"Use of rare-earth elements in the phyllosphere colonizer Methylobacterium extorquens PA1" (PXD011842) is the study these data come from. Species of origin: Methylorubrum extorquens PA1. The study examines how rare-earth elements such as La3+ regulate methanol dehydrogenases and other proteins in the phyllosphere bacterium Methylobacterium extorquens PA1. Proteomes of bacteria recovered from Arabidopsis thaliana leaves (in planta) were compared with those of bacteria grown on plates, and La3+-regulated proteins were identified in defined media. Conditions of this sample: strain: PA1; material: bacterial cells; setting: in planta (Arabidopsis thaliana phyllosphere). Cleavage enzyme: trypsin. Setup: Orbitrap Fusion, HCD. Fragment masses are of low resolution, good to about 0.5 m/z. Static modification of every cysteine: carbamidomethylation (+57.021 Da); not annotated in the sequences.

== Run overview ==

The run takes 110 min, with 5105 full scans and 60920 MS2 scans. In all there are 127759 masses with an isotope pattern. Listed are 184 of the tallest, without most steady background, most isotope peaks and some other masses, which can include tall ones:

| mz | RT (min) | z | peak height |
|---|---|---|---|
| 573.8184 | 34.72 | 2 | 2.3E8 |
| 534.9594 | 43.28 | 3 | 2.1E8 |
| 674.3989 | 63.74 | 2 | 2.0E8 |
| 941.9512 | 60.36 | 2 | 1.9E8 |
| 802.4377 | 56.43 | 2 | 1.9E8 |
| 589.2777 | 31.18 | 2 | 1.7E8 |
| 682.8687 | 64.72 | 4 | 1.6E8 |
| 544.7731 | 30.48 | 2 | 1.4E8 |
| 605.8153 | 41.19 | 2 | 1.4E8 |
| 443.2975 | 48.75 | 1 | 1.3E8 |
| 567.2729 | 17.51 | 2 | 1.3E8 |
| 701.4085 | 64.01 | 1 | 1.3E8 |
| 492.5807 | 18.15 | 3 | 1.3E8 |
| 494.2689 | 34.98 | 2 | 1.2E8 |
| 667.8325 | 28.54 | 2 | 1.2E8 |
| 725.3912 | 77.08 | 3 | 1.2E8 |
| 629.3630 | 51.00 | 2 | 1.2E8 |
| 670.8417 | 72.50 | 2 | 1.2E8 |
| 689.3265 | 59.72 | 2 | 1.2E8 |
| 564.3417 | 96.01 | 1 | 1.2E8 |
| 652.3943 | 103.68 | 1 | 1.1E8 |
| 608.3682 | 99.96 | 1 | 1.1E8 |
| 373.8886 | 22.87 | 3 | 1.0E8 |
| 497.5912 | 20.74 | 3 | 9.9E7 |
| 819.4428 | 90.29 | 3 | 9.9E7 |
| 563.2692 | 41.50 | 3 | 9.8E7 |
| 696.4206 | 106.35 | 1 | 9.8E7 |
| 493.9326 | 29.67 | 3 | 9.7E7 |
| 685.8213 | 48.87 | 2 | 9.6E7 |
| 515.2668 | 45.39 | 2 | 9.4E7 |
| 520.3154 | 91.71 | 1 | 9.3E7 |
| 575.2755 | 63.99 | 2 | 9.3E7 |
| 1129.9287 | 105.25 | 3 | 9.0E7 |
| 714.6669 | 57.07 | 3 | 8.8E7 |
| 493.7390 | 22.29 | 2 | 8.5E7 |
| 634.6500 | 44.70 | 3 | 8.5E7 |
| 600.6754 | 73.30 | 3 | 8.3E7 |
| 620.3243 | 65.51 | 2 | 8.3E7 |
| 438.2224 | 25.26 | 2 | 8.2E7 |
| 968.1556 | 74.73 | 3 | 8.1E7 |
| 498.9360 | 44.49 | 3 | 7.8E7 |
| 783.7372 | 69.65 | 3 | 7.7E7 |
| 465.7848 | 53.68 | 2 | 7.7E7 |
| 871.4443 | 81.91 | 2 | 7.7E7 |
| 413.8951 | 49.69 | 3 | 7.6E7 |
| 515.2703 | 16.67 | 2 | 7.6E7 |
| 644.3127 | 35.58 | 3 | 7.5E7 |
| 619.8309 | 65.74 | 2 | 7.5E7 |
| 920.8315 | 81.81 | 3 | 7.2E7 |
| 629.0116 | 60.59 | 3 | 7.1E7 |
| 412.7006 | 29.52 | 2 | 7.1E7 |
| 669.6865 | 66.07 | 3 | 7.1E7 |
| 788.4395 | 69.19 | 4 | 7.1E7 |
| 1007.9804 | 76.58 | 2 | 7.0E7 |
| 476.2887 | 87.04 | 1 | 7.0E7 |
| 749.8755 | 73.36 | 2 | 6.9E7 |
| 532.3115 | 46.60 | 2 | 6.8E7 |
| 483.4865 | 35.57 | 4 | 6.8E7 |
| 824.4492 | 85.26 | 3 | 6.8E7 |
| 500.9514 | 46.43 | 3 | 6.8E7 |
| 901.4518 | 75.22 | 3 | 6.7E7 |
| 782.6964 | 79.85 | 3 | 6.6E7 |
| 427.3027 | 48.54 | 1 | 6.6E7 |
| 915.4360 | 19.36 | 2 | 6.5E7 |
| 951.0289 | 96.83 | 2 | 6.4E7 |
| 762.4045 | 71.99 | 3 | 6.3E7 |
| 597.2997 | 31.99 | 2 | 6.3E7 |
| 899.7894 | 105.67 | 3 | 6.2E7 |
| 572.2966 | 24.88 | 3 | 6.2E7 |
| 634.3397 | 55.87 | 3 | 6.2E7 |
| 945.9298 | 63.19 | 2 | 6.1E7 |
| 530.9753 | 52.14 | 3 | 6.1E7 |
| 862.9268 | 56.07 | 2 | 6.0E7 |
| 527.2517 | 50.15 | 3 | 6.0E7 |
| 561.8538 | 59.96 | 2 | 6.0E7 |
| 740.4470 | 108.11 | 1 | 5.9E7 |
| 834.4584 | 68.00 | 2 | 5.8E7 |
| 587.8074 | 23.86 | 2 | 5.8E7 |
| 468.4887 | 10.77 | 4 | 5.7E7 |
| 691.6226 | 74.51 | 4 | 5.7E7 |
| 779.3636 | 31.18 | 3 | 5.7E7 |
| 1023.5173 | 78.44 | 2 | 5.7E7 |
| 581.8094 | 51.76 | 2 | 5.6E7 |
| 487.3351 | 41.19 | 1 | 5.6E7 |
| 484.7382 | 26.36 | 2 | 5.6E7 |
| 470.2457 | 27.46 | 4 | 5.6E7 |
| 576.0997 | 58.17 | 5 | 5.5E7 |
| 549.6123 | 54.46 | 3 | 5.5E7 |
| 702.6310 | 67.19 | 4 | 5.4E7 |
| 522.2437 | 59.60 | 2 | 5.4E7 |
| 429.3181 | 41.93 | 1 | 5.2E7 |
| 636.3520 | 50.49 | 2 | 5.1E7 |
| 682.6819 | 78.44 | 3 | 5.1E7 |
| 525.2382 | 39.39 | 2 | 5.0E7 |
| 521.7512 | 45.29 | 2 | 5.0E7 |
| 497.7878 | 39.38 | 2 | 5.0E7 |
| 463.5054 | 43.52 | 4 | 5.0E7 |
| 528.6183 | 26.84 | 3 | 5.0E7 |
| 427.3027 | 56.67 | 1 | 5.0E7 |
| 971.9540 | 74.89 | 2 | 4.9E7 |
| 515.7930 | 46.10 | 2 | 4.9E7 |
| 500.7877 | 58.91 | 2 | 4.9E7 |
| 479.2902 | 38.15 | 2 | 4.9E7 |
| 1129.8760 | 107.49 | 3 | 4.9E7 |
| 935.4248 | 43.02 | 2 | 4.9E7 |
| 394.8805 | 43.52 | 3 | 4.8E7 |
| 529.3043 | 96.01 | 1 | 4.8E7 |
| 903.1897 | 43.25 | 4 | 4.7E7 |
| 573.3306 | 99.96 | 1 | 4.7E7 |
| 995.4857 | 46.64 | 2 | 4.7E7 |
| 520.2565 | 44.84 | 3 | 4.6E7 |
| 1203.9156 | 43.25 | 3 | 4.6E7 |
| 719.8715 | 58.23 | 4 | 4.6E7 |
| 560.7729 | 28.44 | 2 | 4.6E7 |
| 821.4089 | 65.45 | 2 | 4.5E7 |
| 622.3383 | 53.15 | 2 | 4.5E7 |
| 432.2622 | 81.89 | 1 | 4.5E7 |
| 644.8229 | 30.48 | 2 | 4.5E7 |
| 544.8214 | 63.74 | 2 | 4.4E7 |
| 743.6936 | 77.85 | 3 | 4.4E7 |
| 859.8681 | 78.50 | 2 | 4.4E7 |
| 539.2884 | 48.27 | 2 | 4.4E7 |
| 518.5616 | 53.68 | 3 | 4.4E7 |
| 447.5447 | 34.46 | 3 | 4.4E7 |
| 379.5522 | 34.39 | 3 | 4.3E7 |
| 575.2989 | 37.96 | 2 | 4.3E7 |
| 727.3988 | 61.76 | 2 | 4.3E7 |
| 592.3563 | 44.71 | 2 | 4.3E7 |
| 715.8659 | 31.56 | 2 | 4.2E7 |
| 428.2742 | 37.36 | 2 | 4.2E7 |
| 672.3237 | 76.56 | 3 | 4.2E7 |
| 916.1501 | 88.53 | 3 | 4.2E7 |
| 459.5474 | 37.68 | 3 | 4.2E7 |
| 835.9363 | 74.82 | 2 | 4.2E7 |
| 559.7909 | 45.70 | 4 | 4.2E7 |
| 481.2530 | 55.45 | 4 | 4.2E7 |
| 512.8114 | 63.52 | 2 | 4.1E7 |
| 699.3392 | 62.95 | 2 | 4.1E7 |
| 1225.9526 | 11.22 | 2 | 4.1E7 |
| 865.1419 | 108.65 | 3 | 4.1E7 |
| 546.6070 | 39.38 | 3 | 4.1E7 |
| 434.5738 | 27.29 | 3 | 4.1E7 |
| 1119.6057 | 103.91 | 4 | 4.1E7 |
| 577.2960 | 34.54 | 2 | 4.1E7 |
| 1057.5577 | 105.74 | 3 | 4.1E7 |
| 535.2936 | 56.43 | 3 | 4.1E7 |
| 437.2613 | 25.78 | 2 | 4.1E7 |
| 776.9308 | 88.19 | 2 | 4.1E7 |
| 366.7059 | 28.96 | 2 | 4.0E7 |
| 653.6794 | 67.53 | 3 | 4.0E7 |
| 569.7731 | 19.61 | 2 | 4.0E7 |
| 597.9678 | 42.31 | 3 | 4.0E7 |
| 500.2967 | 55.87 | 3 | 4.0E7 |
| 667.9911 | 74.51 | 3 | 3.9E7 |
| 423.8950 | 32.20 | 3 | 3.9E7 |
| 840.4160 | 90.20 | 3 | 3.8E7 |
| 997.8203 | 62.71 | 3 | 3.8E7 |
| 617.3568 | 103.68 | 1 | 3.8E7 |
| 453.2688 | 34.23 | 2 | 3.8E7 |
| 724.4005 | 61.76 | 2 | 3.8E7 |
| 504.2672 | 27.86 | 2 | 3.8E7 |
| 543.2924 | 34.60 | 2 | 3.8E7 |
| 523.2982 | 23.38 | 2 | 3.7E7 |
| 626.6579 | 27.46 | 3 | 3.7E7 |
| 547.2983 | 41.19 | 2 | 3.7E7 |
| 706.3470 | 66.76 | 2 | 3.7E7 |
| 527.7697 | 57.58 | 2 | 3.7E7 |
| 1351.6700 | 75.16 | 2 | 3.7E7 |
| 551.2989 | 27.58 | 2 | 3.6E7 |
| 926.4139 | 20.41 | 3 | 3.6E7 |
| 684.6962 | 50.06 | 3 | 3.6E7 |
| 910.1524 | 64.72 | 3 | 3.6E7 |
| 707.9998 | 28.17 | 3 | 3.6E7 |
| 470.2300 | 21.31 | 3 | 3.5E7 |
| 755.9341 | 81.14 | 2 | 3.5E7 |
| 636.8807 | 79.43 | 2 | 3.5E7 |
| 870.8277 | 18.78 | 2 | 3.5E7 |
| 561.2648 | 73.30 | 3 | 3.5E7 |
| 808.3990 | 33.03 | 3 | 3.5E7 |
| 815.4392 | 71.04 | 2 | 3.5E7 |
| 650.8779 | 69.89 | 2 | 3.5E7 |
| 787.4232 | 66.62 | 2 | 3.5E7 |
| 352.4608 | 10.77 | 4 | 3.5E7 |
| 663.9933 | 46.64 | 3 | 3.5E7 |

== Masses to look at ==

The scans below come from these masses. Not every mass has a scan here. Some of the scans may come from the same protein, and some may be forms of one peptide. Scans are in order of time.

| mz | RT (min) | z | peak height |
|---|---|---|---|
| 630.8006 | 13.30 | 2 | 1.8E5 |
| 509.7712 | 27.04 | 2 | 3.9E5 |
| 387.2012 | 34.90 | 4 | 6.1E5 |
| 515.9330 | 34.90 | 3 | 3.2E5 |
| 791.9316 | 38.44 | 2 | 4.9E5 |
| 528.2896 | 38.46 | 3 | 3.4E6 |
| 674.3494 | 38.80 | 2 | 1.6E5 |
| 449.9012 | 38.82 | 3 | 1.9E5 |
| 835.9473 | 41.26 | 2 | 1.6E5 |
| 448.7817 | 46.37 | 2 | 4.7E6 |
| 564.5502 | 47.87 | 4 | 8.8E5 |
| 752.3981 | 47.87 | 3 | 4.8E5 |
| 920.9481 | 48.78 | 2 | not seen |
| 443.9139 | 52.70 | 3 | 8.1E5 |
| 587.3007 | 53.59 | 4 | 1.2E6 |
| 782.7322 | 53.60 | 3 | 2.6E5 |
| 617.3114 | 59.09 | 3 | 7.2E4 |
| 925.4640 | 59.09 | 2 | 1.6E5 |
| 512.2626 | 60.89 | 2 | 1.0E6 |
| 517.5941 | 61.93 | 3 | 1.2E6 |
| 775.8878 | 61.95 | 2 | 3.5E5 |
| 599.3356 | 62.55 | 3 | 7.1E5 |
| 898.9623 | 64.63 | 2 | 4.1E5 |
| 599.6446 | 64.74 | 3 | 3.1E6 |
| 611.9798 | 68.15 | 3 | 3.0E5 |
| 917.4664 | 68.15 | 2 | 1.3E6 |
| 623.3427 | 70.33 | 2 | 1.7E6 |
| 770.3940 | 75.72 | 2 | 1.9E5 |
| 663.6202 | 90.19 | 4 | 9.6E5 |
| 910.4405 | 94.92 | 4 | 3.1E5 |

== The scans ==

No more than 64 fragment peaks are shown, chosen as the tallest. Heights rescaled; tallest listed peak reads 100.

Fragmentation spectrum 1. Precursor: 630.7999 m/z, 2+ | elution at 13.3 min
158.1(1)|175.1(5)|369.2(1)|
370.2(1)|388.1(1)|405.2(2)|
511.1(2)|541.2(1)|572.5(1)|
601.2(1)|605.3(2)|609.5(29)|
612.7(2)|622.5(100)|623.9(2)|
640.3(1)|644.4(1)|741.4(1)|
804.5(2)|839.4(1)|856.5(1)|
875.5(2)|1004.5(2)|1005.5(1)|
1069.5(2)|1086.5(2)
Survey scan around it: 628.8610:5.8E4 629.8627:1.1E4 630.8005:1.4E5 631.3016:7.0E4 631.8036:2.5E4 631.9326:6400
Annotated peaks: y1 = 175.1, b3-NH3 = 369.2, y3 = 405.2, y5 = 605.3, b10 = 1086.5
Likeliest peptide: [+43.0058]-GREAAQAETER, 0.85
Source protein: Aldo/keto reductase (Mchl_4168, B7L140, Methylorubrum extorquens)

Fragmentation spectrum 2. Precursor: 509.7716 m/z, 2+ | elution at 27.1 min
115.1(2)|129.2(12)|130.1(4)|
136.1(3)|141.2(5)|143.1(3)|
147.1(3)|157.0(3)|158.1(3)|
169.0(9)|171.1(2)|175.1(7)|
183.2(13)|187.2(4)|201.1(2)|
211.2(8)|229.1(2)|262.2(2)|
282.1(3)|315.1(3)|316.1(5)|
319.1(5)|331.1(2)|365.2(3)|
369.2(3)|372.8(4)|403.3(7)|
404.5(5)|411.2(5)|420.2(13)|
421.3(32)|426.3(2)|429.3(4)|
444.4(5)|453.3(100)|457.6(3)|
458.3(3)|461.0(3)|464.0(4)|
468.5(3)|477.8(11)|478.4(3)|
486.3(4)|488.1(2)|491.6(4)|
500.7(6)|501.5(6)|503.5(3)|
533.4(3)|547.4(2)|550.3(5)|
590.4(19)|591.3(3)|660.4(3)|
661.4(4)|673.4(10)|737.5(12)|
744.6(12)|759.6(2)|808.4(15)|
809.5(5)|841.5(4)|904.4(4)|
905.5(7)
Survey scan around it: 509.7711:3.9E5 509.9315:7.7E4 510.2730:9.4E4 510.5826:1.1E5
Annotated peaks: y1-NH3 = 158.1, y1 = 175.1, a2 = 183.2, b2 = 211.2, y2 = 262.2, y4-NH3 = 403.3, b4-H2O = 411.2, y4 = 420.2, b4 = 429.3, y9²⁺ = 453.3, a5 = 458.3, b5 = 486.3, y5 = 533.4, y6 = 590.4, y6 M+1 = 591.3, y7 = 737.5, y8 = 808.4, y8 M+1 = 809.5, y9 = 905.5
Likeliest peptide: LPAM[+15.9949]GIGTSR, 0.99
Source protein: Aldo/keto reductase (Mchl_4168, B7L140, Methylorubrum extorquens)

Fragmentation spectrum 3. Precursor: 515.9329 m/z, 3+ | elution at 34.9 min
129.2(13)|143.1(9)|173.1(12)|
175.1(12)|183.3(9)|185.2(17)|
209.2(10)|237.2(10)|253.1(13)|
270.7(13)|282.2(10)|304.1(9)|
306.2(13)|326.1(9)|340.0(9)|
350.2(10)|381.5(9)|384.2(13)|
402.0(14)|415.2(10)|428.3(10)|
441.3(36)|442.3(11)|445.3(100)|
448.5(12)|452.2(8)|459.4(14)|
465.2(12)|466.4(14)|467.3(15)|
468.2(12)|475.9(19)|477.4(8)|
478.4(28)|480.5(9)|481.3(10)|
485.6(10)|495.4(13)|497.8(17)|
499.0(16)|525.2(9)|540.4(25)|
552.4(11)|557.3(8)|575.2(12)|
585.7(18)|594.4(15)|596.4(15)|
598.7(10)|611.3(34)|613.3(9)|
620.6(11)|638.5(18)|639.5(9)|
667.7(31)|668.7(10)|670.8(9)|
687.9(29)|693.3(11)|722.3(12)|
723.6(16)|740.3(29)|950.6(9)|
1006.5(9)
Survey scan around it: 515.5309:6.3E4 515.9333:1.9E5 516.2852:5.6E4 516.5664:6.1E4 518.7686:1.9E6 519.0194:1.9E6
Annotated peaks: y1 = 175.1, a2 = 185.2, y4²⁺ = 270.7, y2 = 304.1, y5²⁺ = 306.2, b3 = 350.2, y3 = 441.3, y3 M+1 = 442.3, y11³⁺ = 445.3, b8-H2O²⁺ = 459.4, y8²⁺ = 475.9, y4 = 540.4, y5-NH3 = 594.4, b5 = 596.4, y10²⁺ = 598.7, y5 = 611.3, y11²⁺ = 667.7, b6 = 693.3, y8 = 950.6, b9 = 1006.5
Likeliest peptide: LVHDMPLEAVHER, 0.99
Source protein: Glutamate--tRNA ligase 2 (gltX2, A9W982, Methylorubrum extorquens)

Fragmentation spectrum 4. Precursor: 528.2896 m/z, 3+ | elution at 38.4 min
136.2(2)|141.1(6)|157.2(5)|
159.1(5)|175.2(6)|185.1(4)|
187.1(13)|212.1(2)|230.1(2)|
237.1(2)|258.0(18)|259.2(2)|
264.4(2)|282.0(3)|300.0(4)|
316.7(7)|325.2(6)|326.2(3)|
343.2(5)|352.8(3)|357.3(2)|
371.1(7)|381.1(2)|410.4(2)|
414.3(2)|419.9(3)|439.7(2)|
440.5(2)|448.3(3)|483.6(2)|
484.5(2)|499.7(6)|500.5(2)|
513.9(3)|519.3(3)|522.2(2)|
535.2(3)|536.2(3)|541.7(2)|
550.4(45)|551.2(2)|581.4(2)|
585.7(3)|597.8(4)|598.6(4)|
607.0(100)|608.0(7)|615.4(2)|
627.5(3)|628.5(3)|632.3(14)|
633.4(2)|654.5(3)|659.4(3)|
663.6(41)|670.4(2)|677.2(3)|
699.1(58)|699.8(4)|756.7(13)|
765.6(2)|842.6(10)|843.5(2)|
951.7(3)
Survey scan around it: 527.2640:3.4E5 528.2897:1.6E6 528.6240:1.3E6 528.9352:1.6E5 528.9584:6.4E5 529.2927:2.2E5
Annotated peaks: a2 = 159.1, y1 = 175.2, b2 = 187.1, a3 = 230.1, b3 = 258.0, b8²⁺ = 419.9, y4 = 448.3, y5 = 535.2, y10²⁺ = 550.4, y11²⁺ = 607.0, y6 = 632.3, y6 M+1 = 633.4, y12²⁺ = 663.6, y13²⁺ = 699.1, y14²⁺ = 756.7, y8 = 842.6, y8 M+1 = 843.5, b9 = 951.7
Likeliest peptide: ADALITRPIPSSGER, 0.99
Source protein: Aldo/keto reductase (Mchl_4168, B7L140, Methylorubrum extorquens)

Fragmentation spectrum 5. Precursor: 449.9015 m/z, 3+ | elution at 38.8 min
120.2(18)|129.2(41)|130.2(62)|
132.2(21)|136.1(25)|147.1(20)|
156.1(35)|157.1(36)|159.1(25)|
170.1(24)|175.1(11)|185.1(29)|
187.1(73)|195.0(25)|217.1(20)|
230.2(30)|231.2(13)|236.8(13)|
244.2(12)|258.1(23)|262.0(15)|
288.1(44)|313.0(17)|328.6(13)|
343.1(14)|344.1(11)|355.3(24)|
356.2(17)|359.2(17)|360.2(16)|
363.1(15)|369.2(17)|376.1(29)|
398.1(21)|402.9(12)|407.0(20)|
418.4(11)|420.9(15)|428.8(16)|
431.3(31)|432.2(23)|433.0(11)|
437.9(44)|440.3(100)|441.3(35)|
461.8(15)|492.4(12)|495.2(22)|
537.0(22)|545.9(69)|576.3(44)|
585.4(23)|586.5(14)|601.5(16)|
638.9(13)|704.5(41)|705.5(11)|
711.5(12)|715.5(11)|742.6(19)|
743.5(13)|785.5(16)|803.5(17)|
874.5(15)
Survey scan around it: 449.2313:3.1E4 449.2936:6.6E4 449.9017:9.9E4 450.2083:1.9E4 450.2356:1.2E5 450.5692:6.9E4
Annotated peaks: y1 = 147.1, W immonium = 159.1, a2 = 230.2, b2 = 258.1, b3 or y4-NH3 = 359.2, y4 = 376.1, y9²⁺ = 437.9, y10²⁺ = 495.2, y11²⁺ = 545.9, y6 = 576.3, b12²⁺ = 601.5, y12²⁺ = 638.9, y7 = 704.5, y7 M+1 = 705.5, y8 = 803.5, y9 = 874.5
Likeliest peptide: AWTDAVKAETGAK, 0.99
Source protein: Glutamate--tRNA ligase 2 (gltX2, A9W982, Methylorubrum extorquens)

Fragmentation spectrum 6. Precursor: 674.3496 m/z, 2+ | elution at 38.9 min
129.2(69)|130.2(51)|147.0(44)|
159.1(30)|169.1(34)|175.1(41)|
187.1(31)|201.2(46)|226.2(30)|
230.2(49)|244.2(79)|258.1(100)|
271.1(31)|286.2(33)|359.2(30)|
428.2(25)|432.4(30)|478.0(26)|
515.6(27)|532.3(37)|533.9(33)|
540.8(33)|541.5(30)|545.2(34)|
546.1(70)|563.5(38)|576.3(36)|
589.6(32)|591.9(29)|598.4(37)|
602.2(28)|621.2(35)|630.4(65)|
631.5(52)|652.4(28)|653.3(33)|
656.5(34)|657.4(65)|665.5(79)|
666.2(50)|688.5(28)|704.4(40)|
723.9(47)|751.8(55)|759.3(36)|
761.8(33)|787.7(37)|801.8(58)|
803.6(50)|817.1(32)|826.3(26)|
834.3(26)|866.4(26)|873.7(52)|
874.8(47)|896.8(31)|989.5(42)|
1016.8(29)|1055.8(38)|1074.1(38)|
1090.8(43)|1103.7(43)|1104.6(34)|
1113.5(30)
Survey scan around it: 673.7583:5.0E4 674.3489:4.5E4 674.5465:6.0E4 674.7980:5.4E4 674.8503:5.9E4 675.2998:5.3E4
Same neutral mass as scan 5, at another charge and at about the same time. Shared peaks include that scan's b2, y1, y6, y7, y8 and y11²⁺.
Annotated peaks: y1 = 147.0, W immonium = 159.1, a2 = 230.2, b2 = 258.1, b3 = 359.2, b9-H2O²⁺ = 478.0, b5 = 545.2, y11²⁺ = 546.1, y6 = 576.3, precursor-H2O²⁺ = 665.5, y7 = 704.4, y8 = 803.6, b8-NH3 = 826.3, y10 = 989.5, y11 = 1090.8
Likeliest peptide: AWTDAVKAETGAK, 0.99
Source protein: Glutamate--tRNA ligase 2 (gltX2, A9W982, Methylorubrum extorquens)

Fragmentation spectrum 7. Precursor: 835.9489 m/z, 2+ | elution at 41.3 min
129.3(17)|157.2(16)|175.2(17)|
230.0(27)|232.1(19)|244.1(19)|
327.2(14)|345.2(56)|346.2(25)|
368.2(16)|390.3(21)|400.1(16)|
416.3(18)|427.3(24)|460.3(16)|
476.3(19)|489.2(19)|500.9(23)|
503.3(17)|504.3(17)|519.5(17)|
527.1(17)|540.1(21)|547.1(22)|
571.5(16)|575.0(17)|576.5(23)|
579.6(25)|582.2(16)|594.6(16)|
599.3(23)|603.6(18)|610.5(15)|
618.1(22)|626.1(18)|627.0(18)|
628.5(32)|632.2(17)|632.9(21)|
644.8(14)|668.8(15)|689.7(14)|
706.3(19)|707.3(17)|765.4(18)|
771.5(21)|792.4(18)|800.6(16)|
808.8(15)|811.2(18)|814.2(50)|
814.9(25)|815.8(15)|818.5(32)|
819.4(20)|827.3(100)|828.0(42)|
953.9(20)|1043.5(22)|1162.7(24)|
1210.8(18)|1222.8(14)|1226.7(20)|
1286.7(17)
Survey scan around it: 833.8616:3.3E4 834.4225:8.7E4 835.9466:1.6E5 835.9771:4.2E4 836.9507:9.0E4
Annotated peaks: none
Likeliest peptide: not identified

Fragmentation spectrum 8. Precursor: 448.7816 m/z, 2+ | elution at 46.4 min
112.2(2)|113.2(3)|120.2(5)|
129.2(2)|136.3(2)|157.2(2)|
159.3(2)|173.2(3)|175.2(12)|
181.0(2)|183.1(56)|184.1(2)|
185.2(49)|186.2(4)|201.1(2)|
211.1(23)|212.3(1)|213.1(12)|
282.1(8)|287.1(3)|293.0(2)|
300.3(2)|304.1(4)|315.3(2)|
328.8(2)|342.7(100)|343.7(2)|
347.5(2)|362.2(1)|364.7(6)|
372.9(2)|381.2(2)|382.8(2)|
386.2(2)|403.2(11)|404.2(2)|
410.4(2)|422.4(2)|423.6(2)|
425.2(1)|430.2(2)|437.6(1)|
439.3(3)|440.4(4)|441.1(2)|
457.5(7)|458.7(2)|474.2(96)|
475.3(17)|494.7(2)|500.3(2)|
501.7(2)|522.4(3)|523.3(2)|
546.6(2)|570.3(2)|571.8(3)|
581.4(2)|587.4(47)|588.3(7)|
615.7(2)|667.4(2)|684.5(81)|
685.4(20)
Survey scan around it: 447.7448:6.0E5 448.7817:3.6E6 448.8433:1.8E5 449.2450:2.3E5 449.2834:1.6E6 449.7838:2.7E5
Annotated peaks: y1 = 175.2, a2 = 185.2, b2 = 213.1, y2-NH3 = 287.1, y2 = 304.1, y6²⁺ = 342.7, y3 = 403.2, y3 M+1 = 404.2, y4 = 474.2, y4 M+1 = 475.3, y5 = 587.4, y5 M+1 = 588.3, y6-NH3 = 667.4, y6 = 684.5, y6 M+1 = 685.4
Likeliest peptide: VLPLAVER, 0.99
Source protein: Aldo/keto reductase (Mchl_4168, B7L140, Methylorubrum extorquens)

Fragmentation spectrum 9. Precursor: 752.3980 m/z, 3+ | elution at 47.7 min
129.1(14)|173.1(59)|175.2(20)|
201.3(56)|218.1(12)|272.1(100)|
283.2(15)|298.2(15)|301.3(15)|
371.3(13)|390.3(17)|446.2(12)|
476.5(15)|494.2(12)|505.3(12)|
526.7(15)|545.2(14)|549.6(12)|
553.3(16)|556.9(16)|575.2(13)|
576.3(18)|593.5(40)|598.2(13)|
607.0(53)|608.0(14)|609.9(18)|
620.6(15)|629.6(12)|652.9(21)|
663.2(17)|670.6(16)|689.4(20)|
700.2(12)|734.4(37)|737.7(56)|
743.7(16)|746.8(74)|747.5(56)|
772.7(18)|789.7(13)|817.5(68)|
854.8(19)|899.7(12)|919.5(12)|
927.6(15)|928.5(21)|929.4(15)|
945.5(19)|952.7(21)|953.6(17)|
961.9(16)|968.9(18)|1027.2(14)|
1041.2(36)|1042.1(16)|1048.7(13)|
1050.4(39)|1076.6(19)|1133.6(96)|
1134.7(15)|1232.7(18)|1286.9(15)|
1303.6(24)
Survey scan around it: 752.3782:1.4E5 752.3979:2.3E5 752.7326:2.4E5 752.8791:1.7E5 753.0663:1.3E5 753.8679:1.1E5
Annotated peaks: a1 = 129.1, y1 = 175.2, y11²⁺ = 607.0, precursor-H2O³⁺ = 746.8, b7 = 817.5, y16²⁺ = 854.8, y18²⁺ = 968.9, b19²⁺ = 1041.2, y19²⁺ = 1050.4
Likeliest peptide: RYEVAPTPEATAPLREAVER, 0.90
Source protein: Aldo/keto reductase (Mchl_4168, B7L140, Methylorubrum extorquens)

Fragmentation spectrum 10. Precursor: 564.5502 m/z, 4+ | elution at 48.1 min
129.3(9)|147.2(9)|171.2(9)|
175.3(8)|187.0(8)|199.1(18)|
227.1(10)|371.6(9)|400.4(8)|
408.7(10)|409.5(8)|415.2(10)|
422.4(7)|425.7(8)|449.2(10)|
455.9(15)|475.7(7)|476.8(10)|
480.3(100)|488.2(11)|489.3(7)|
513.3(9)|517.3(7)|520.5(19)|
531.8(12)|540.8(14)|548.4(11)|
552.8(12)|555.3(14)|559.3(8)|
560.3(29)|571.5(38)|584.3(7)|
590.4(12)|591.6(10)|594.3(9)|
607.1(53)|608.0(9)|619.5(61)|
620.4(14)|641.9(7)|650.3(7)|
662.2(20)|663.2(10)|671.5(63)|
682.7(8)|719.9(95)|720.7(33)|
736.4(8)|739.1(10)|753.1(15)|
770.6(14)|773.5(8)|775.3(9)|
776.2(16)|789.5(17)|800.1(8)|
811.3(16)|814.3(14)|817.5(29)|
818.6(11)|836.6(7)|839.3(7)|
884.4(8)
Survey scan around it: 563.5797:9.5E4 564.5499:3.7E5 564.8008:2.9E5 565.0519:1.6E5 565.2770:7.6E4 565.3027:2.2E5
The same neutral mass as scan 9, at another charge and at about the same time. Recurring here: that scan's b7, y1 and y11²⁺.
Annotated peaks: y1 = 175.3, b3 = 449.2, y13³⁺ = 480.3, b4 = 548.4, precursor-H2O⁴⁺ = 560.3, y10²⁺ = 571.5, y11²⁺ = 607.1, b5 = 619.5, b5 M+1 = 620.4, y12²⁺ = 671.5, y13²⁺ = 719.9, y14²⁺ = 770.6, b7 = 817.5, b7 M+1 = 818.6
Likeliest peptide: RYEVAPTPEATAPLREAVER, 0.99
Source protein: Aldo/keto reductase (Mchl_4168, B7L140, Methylorubrum extorquens)

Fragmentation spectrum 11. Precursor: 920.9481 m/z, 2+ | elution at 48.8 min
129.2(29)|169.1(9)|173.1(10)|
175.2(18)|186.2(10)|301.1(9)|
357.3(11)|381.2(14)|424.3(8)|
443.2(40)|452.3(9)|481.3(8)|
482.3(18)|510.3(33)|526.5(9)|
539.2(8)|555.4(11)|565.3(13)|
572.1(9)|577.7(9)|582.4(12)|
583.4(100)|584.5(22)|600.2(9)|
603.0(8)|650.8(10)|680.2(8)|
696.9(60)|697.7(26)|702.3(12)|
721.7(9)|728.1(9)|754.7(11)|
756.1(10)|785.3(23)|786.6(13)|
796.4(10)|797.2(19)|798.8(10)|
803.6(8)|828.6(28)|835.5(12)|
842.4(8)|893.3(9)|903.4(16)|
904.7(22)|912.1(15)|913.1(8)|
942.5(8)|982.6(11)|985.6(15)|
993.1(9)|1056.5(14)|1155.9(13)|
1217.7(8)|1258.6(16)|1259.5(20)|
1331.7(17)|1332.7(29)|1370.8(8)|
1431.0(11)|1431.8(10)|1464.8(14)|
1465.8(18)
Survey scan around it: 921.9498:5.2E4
Annotated peaks: b2-H2O = 169.1, y1 = 175.2, a5 = 482.3, b5 = 510.3, y5-H2O = 565.3, y5 = 583.4, y5 M+1 = 584.5, b7 = 785.3, precursor-H2O²⁺ = 912.1, y9 = 985.6, b10 = 1056.5, b12 = 1258.6, y12 = 1331.7
Likeliest peptide: GESHVDCASLSDPVLVR, 0.99
Source protein: Glutamate--tRNA ligase 2 (gltX2, A9W982, Methylorubrum extorquens)

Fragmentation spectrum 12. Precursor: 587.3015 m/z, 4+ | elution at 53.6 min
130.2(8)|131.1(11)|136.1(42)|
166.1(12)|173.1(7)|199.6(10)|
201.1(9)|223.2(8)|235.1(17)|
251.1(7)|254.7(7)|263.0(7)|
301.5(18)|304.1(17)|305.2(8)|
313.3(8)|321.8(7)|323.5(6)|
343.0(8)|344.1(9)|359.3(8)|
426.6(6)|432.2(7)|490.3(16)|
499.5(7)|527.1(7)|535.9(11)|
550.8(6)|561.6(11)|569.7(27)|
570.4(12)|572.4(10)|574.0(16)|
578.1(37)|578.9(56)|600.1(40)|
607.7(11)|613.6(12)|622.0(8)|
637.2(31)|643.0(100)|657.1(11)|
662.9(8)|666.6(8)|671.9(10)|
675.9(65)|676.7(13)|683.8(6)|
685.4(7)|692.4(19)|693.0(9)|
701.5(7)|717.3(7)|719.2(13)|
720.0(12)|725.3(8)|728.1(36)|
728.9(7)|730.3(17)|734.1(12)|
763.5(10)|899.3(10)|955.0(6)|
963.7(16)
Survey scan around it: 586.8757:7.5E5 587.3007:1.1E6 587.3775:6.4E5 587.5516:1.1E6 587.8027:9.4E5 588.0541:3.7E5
Annotated peaks: a2 = 131.1, Y immonium = 136.1, y2²⁺ = 166.1, b3-H2O = 304.1, y2-H2O = 313.3, y6²⁺ = 359.3, y16³⁺ = 561.6, y17³⁺ = 600.1, y18³⁺ = 643.0, y12²⁺ = 657.1, y19³⁺ = 675.9, y13²⁺ = 692.4, b14-H2O²⁺ = 701.5, y6 = 717.3, y14²⁺ = 728.1, y20³⁺ = 730.3, y17²⁺ or b18-H2O²⁺ = 899.3, y18²⁺ = 963.7
Likeliest peptide: ASYVEDNLAAATGRLPDAAERR, 0.99
Source protein: Aldo/keto reductase (Mchl_4168, B7L140, Methylorubrum extorquens)

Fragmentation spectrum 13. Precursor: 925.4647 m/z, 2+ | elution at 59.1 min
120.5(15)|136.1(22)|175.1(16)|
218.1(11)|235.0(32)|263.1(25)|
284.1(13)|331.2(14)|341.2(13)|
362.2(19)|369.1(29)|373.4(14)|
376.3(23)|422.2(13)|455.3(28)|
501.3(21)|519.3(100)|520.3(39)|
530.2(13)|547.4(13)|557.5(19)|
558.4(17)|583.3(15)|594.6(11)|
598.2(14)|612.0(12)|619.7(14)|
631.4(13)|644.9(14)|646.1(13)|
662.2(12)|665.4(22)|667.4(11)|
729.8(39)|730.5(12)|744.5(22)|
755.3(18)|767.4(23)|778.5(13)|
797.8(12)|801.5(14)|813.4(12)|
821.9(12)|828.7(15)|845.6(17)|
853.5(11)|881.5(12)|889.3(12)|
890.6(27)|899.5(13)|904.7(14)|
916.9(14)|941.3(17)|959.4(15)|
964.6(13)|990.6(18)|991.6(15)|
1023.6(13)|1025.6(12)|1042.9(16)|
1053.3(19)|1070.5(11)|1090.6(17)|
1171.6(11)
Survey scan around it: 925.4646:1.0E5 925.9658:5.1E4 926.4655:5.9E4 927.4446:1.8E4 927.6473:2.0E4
Annotated peaks: y2 = 218.1, a2 = 235.0, b2 = 263.1, b3 = 376.3, y4 = 422.2, y5-H2O = 501.3, y5 = 519.3, y5 M+1 = 520.3, y7 = 729.8, b7-NH3 = 744.5, y8 = 889.3, y9 = 990.6
Likeliest peptide: YVLANEAVTCPIPGM[+15.9949]AK, 0.99
Source protein: Aldo/keto reductase (Mchl_4168, B7L140, Methylorubrum extorquens)

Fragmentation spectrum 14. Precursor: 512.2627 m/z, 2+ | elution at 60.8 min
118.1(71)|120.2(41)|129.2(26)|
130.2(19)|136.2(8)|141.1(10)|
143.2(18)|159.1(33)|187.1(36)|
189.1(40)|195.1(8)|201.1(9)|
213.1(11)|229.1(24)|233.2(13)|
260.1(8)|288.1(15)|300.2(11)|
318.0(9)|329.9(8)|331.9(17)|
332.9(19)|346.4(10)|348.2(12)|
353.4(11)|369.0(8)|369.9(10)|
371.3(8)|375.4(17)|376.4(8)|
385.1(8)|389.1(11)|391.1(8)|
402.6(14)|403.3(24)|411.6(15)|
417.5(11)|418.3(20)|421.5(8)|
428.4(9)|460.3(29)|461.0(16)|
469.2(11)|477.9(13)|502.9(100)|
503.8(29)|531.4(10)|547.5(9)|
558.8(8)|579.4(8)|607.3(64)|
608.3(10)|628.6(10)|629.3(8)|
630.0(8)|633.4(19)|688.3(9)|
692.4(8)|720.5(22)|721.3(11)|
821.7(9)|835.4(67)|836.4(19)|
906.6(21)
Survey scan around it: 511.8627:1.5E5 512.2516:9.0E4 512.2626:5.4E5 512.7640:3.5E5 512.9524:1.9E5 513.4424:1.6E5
Annotated peaks: y1 = 118.1, F immonium = 120.2, y2 = 189.1, b2 = 260.1, b3-H2O = 371.3, b3 = 389.1, b4 = 460.3, precursor-H2O²⁺ = 502.9, b5 = 607.3, b5 M+1 = 608.3, a6 = 692.4, b6 = 720.5, b6 M+1 = 721.3, b7 = 835.4, b7 M+1 = 836.4, b8 = 906.6
Likeliest peptide: KMEAFIDAV, 0.99
Source protein: Aldo/keto reductase (Mchl_4168, B7L140, Methylorubrum extorquens)

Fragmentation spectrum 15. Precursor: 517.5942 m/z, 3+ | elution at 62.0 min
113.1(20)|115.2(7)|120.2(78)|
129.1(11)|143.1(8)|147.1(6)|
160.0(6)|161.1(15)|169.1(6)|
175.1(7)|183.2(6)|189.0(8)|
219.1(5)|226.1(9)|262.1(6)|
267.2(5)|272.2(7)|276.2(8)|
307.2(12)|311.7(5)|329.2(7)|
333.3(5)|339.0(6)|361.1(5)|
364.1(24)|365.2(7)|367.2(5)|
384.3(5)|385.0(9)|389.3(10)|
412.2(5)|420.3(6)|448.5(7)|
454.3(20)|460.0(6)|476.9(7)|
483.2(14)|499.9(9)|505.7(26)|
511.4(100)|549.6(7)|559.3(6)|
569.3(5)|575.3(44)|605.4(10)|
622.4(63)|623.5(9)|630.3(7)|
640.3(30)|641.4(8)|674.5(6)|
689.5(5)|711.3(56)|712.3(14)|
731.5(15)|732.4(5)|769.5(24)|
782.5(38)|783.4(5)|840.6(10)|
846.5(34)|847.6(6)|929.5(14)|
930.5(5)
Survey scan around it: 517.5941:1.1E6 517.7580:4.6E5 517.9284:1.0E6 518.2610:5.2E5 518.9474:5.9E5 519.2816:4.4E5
Annotated peaks: F immonium = 120.2, y1-H2O = 129.1, y1 = 147.1, b2-H2O = 226.1, b5²⁺ = 276.2, y2 = 307.2, y3 = 364.1, y3 M+1 = 365.2, b4 = 454.3, b6 = 622.4, b6 M+1 = 623.5, y5 = 640.3, y5 M+1 = 641.4, y6 = 711.3, y6 M+1 = 712.3, b7 = 769.5, y7 = 782.5, y7 M+1 = 783.4, b8 = 840.6, y8 = 929.5, y8 M+1 = 930.5
Likeliest peptide: DKPLPAFAAEFGCK, 0.99
Source protein: Aldo/keto reductase (Mchl_4168, B7L140, Methylorubrum extorquens)

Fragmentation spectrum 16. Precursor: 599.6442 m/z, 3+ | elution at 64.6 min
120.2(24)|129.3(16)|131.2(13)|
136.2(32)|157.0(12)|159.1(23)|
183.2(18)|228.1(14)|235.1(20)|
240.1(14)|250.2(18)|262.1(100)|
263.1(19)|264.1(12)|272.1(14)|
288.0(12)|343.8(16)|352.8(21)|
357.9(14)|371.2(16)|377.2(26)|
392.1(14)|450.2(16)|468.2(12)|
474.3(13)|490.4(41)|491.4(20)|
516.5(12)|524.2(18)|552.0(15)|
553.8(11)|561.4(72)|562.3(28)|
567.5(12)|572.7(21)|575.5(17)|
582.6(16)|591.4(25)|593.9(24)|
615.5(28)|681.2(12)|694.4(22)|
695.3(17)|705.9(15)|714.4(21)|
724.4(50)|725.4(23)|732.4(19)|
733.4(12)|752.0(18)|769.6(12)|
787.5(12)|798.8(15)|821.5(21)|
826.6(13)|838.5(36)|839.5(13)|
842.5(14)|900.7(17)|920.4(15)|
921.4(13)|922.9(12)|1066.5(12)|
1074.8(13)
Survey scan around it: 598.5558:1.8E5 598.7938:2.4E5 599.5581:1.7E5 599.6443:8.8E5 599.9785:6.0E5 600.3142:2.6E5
Annotated peaks: F immonium = 120.2, Y immonium = 136.2, y2 = 262.1, b3 = 371.2, y3 = 377.2, y4 = 490.4, y5 = 561.4, y5 M+1 = 562.3, precursor-H2O³⁺ = 593.9, y6 = 724.4, y6 M+1 = 725.4, b6 = 732.4, b6 M+1 = 733.4, y7 = 838.5, y7 M+1 = 839.5, b7-H2O = 842.5
Likeliest peptide: EKLDFVQVNYALDSR, 0.99
Source protein: Aldo/keto reductase (Mchl_4168, B7L140, Methylorubrum extorquens)

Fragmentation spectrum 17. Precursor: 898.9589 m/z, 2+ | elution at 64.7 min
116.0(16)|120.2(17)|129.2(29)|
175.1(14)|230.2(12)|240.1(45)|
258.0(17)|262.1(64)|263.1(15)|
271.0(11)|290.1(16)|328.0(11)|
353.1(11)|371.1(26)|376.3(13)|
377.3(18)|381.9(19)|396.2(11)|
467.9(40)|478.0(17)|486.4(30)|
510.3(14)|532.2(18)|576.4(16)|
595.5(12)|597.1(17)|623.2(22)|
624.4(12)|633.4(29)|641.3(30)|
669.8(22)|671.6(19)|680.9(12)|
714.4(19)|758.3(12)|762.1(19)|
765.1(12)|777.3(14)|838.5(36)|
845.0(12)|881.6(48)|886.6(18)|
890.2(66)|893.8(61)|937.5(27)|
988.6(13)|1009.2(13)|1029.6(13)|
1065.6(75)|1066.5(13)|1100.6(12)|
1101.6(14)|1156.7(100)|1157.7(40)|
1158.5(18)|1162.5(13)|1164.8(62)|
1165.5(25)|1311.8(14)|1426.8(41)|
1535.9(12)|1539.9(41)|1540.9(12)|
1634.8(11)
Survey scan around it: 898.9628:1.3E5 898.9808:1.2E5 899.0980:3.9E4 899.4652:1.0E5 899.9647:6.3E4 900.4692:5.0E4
Same neutral mass as scan 16, in a different charge state and at about the same time. The peaks in common include scan 16's y2, y3 and y7.
Annotated peaks: F immonium = 120.2, y1 = 175.1, a2 = 230.2, y2 = 262.1, y3 = 377.3, b4 = 486.4, b5 = 633.4, y7 = 838.5, precursor-H2O²⁺ = 890.2, y8 = 937.5, y9 = 1065.6, y9 M+1 = 1066.5, y10 = 1164.8, y11 = 1311.8, y12 = 1426.8, b13 = 1535.9, y13 = 1539.9, y13 M+1 = 1540.9
Likeliest peptide: EKLDFVQVNYALDSR, 0.99
Source protein: Aldo/keto reductase (Mchl_4168, B7L140, Methylorubrum extorquens)

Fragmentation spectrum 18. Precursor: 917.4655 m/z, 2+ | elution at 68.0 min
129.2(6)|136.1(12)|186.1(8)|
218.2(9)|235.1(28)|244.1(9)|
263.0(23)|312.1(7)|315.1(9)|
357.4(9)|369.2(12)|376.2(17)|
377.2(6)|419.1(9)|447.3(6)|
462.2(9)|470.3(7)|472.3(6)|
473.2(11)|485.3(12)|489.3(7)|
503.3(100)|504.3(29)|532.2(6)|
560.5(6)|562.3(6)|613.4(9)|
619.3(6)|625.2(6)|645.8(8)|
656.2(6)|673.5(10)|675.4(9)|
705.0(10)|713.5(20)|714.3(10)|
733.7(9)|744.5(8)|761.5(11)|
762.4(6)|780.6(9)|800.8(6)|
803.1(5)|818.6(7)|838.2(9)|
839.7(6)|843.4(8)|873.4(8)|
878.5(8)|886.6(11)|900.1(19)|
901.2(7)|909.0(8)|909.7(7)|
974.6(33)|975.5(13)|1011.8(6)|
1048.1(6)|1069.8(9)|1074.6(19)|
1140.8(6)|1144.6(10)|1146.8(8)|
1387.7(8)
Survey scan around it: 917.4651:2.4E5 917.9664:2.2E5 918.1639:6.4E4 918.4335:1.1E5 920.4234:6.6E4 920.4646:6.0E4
Relative to scan 13, the neutral mass is about 16.00 Da lighter. Recurring here: that scan's b2, b3 and y2. Moved by the same mass: that scan's y5 to 503.3, y7 to 713.5, y8 to 873.4, y9 to 974.6.
Annotated peaks: y1-H2O = 129.2, y2 = 218.2, a2 = 235.1, b2 = 263.0, b3 = 376.2, b4 = 447.3, y5-H2O = 485.3, y5 = 503.3, y5 M+1 = 504.3, b6-NH3 = 673.5, y7 = 713.5, y7 M+1 = 714.3, b7-NH3 = 744.5, b7 = 761.5, b7 M+1 = 762.4, b8-NH3 = 843.4, y8 = 873.4, y9 = 974.6, y9 M+1 = 975.5, y11 = 1144.6, y13 = 1387.7
Likeliest peptide: YVLANEAVTCPIPGMAK, 0.99
Source protein: Aldo/keto reductase (Mchl_4168, B7L140, Methylorubrum extorquens)

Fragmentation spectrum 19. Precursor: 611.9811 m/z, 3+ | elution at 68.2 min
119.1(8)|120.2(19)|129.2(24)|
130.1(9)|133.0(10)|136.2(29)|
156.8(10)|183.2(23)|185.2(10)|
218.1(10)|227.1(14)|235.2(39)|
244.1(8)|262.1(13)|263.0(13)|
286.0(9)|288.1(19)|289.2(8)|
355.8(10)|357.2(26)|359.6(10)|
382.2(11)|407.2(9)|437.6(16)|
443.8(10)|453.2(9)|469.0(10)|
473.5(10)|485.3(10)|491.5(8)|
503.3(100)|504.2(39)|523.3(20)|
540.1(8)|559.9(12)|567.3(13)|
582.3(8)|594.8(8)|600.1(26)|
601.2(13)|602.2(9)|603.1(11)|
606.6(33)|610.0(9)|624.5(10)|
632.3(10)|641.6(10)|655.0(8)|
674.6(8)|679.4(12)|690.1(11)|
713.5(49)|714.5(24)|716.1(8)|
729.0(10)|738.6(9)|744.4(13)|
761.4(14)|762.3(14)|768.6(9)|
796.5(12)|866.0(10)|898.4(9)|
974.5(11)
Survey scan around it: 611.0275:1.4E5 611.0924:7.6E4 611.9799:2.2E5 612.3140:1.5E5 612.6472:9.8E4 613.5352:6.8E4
Same neutral mass as scan 18, in a different charge state and at about the same time. Shared peaks include scan 18's b7, y2, y5, y7 and y9.
Annotated peaks: Y immonium = 136.2, y2 = 218.1, a2 = 235.2, y8²⁺ = 437.6, y5 = 503.3, y5 M+1 = 504.2, b11²⁺ = 610.0, y7 = 713.5, y7 M+1 = 714.5, b7 = 761.4, y9 = 974.5
Likeliest peptide: YVLANEAVTCPIPGMAK, 0.99
Source protein: Aldo/keto reductase (Mchl_4168, B7L140, Methylorubrum extorquens)

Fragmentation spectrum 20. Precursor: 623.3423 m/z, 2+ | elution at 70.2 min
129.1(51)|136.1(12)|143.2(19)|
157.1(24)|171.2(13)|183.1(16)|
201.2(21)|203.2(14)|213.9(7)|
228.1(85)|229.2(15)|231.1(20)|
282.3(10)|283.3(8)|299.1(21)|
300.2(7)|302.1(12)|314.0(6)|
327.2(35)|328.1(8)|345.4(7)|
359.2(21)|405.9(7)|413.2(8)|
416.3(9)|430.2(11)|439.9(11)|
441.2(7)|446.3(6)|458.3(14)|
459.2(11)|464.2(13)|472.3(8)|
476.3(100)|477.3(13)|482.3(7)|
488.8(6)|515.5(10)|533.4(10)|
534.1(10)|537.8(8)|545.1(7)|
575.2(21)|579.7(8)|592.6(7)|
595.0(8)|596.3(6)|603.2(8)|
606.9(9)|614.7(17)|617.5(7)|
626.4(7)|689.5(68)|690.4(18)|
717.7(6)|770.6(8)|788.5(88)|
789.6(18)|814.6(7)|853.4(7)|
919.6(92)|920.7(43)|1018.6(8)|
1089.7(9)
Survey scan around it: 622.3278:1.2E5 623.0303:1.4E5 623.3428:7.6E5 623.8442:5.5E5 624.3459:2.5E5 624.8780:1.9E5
Annotated peaks: a2 = 129.1, b2 = 157.1, b3 = 228.1, a4 = 299.1, b4 = 327.2, y6²⁺ = 345.4, a5 = 430.2, b5 = 458.3, y4 = 476.3, y4 M+1 = 477.3, y11²⁺ = 595.0, precursor-H2O²⁺ = 614.7, y6 = 689.5, y6 M+1 = 690.4, y7 = 788.5, y7 M+1 = 789.6, y8 = 919.6, y8 M+1 = 920.7, y9 = 1018.6, y10 = 1089.7
Likeliest peptide: GVAVMVNVPFGR, 0.99
Source protein: Aldo/keto reductase (Mchl_4168, B7L140, Methylorubrum extorquens)

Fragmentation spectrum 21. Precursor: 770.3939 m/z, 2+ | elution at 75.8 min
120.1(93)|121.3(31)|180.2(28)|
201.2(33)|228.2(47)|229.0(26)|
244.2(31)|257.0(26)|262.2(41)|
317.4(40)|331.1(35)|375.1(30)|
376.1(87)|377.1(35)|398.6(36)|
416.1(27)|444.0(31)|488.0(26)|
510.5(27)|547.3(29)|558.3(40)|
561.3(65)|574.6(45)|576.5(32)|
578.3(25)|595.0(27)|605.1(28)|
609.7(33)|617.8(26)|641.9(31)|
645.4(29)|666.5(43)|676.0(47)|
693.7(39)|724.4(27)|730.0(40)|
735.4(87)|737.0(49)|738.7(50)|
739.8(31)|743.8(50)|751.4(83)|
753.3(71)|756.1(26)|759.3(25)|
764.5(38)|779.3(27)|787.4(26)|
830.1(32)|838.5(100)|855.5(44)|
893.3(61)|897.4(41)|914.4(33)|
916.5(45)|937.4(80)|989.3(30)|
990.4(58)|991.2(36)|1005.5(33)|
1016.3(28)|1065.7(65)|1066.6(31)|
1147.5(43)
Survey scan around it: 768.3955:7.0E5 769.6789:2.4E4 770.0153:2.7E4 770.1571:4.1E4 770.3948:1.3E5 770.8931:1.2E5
Relative to scan 17, this peptide measures about 257.13 Da lighter. Shared peaks include that scan's y2, y7, y8 and y9. Moved by the same mass: that scan's b5 to 376.1 (b3 here).
Annotated peaks: F immonium = 120.1, a2 = 201.2, y2 = 262.2, b3 = 376.1, y5 = 561.3, y6 = 724.4, y7 = 838.5, y8 = 937.4, y9 = 1065.7, y9 M+1 = 1066.6
Likeliest peptide: LDFVQVNYALDSR, 0.99
Source protein: Aldo/keto reductase (Mchl_4168, B7L140, Methylorubrum extorquens)

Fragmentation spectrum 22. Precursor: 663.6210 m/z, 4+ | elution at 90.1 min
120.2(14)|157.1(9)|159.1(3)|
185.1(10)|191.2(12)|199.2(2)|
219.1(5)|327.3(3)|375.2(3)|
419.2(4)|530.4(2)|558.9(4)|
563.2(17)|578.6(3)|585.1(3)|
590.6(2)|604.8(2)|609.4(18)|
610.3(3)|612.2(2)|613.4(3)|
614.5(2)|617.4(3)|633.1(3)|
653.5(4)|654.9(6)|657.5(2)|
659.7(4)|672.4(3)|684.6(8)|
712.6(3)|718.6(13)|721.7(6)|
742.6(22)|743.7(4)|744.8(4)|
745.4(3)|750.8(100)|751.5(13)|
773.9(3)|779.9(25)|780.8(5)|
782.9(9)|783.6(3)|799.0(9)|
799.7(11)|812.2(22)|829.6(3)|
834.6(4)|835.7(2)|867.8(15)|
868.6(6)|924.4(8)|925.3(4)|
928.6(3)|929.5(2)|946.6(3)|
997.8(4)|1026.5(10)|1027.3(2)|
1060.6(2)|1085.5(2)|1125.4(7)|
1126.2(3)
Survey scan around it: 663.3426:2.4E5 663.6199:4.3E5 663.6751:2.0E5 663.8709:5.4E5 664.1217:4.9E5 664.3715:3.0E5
Annotated peaks: F immonium = 120.2, y1-H2O = 157.1, a2 = 191.2, b2 = 219.1, b12²⁺ = 613.4, y20³⁺ = 718.6, y14²⁺ = 742.6, y21³⁺ = 750.8, y22³⁺ = 779.9, y15²⁺ = 799.0, y23³⁺ = 812.2, y16²⁺ or b17²⁺ = 867.8, y18²⁺ = 997.8, y19²⁺ = 1026.5, y10 = 1085.5, y21²⁺ = 1125.4
Likeliest peptide: FAPSPTGFLHIGNARPALLNALFAR, 0.99
Source protein: Glutamate--tRNA ligase 2 (gltX2, A9W982, Methylorubrum extorquens)

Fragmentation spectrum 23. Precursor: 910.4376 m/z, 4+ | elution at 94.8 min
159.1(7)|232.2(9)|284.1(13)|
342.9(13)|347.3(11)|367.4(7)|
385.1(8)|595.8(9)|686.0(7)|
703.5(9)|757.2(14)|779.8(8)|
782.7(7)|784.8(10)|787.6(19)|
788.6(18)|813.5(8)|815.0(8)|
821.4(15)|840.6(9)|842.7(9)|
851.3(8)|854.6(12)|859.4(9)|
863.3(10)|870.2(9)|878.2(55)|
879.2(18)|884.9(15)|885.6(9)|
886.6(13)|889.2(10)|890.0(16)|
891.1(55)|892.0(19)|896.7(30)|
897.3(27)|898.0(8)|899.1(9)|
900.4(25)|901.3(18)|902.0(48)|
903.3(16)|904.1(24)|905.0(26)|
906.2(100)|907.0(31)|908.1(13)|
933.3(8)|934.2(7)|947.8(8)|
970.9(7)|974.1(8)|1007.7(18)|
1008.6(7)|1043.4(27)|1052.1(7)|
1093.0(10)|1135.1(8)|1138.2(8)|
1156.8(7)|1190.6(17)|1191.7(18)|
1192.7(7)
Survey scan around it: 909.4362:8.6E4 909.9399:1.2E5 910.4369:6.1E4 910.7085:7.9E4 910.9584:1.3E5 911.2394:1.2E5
Annotated peaks: none
Likeliest peptide: not identified

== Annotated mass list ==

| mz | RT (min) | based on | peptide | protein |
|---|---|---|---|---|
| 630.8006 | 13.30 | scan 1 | [+43.0058]-GREAAQAETER | Aldo/keto reductase (B7L140) |
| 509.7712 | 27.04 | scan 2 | LPAM[+15.9949]GIGTSR | Aldo/keto reductase (B7L140) |
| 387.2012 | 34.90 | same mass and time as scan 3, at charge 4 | LVHDMPLEAVHER | gltX2 |
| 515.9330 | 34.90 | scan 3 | LVHDMPLEAVHER | gltX2 |
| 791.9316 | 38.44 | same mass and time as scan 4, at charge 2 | ADALITRPIPSSGER | Aldo/keto reductase (B7L140) |
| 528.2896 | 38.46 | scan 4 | ADALITRPIPSSGER | Aldo/keto reductase (B7L140) |
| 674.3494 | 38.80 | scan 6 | AWTDAVKAETGAK | gltX2 |
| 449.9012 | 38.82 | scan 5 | AWTDAVKAETGAK | gltX2 |
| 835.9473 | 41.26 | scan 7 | unassigned | - |
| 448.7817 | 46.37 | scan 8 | VLPLAVER | Aldo/keto reductase (B7L140) |
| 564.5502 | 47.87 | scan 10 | RYEVAPTPEATAPLREAVER | Aldo/keto reductase (B7L140) |
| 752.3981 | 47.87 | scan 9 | RYEVAPTPEATAPLREAVER | Aldo/keto reductase (B7L140) |
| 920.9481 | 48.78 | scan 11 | GESHVDCASLSDPVLVR | gltX2 |
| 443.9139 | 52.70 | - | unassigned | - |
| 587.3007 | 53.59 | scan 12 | ASYVEDNLAAATGRLPDAAERR | Aldo/keto reductase (B7L140) |
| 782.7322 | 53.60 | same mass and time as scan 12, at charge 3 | ASYVEDNLAAATGRLPDAAERR | Aldo/keto reductase (B7L140) |
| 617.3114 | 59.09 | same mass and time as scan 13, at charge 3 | YVLANEAVTCPIPGM[+15.9949]AK | Aldo/keto reductase (B7L140) |
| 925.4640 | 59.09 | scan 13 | YVLANEAVTCPIPGM[+15.9949]AK | Aldo/keto reductase (B7L140) |
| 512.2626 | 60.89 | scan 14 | KMEAFIDAV | Aldo/keto reductase (B7L140) |
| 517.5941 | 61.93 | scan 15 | DKPLPAFAAEFGCK | Aldo/keto reductase (B7L140) |
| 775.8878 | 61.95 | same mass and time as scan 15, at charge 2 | DKPLPAFAAEFGCK | Aldo/keto reductase (B7L140) |
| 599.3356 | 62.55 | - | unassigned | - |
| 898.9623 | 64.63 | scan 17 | EKLDFVQVNYALDSR | Aldo/keto reductase (B7L140) |
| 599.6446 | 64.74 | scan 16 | EKLDFVQVNYALDSR | Aldo/keto reductase (B7L140) |
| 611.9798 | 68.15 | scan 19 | YVLANEAVTCPIPGMAK | Aldo/keto reductase (B7L140) |
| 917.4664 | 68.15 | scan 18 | YVLANEAVTCPIPGMAK | Aldo/keto reductase (B7L140) |
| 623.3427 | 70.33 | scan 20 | GVAVMVNVPFGR | Aldo/keto reductase (B7L140) |
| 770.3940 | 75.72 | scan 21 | LDFVQVNYALDSR | Aldo/keto reductase (B7L140) |
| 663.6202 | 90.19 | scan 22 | FAPSPTGFLHIGNARPALLNALFAR | gltX2 |
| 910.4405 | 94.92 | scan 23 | unassigned | - |

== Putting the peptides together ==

- Scans 1, 2, 4, 8, 9, 10, 12, 13, 14, 15, 16, 17, 18, 19, 20 and 21: 12 peptides of Aldo/keto reductase (Mchl_4168, B7L140, Methylorubrum extorquens). These scans cover residues 35-79, 122-132, 192-206, 212-231, 240-253 and 262-309 of its 309 residues.
- Scans 3, 5, 6, 11 and 22: 4 peptides of Glutamate--tRNA ligase 2 (gltX2, A9W982, Methylorubrum extorquens). These scans cover residues 9-33, 163-179, 315-327 and 395-407 of its 449 residues.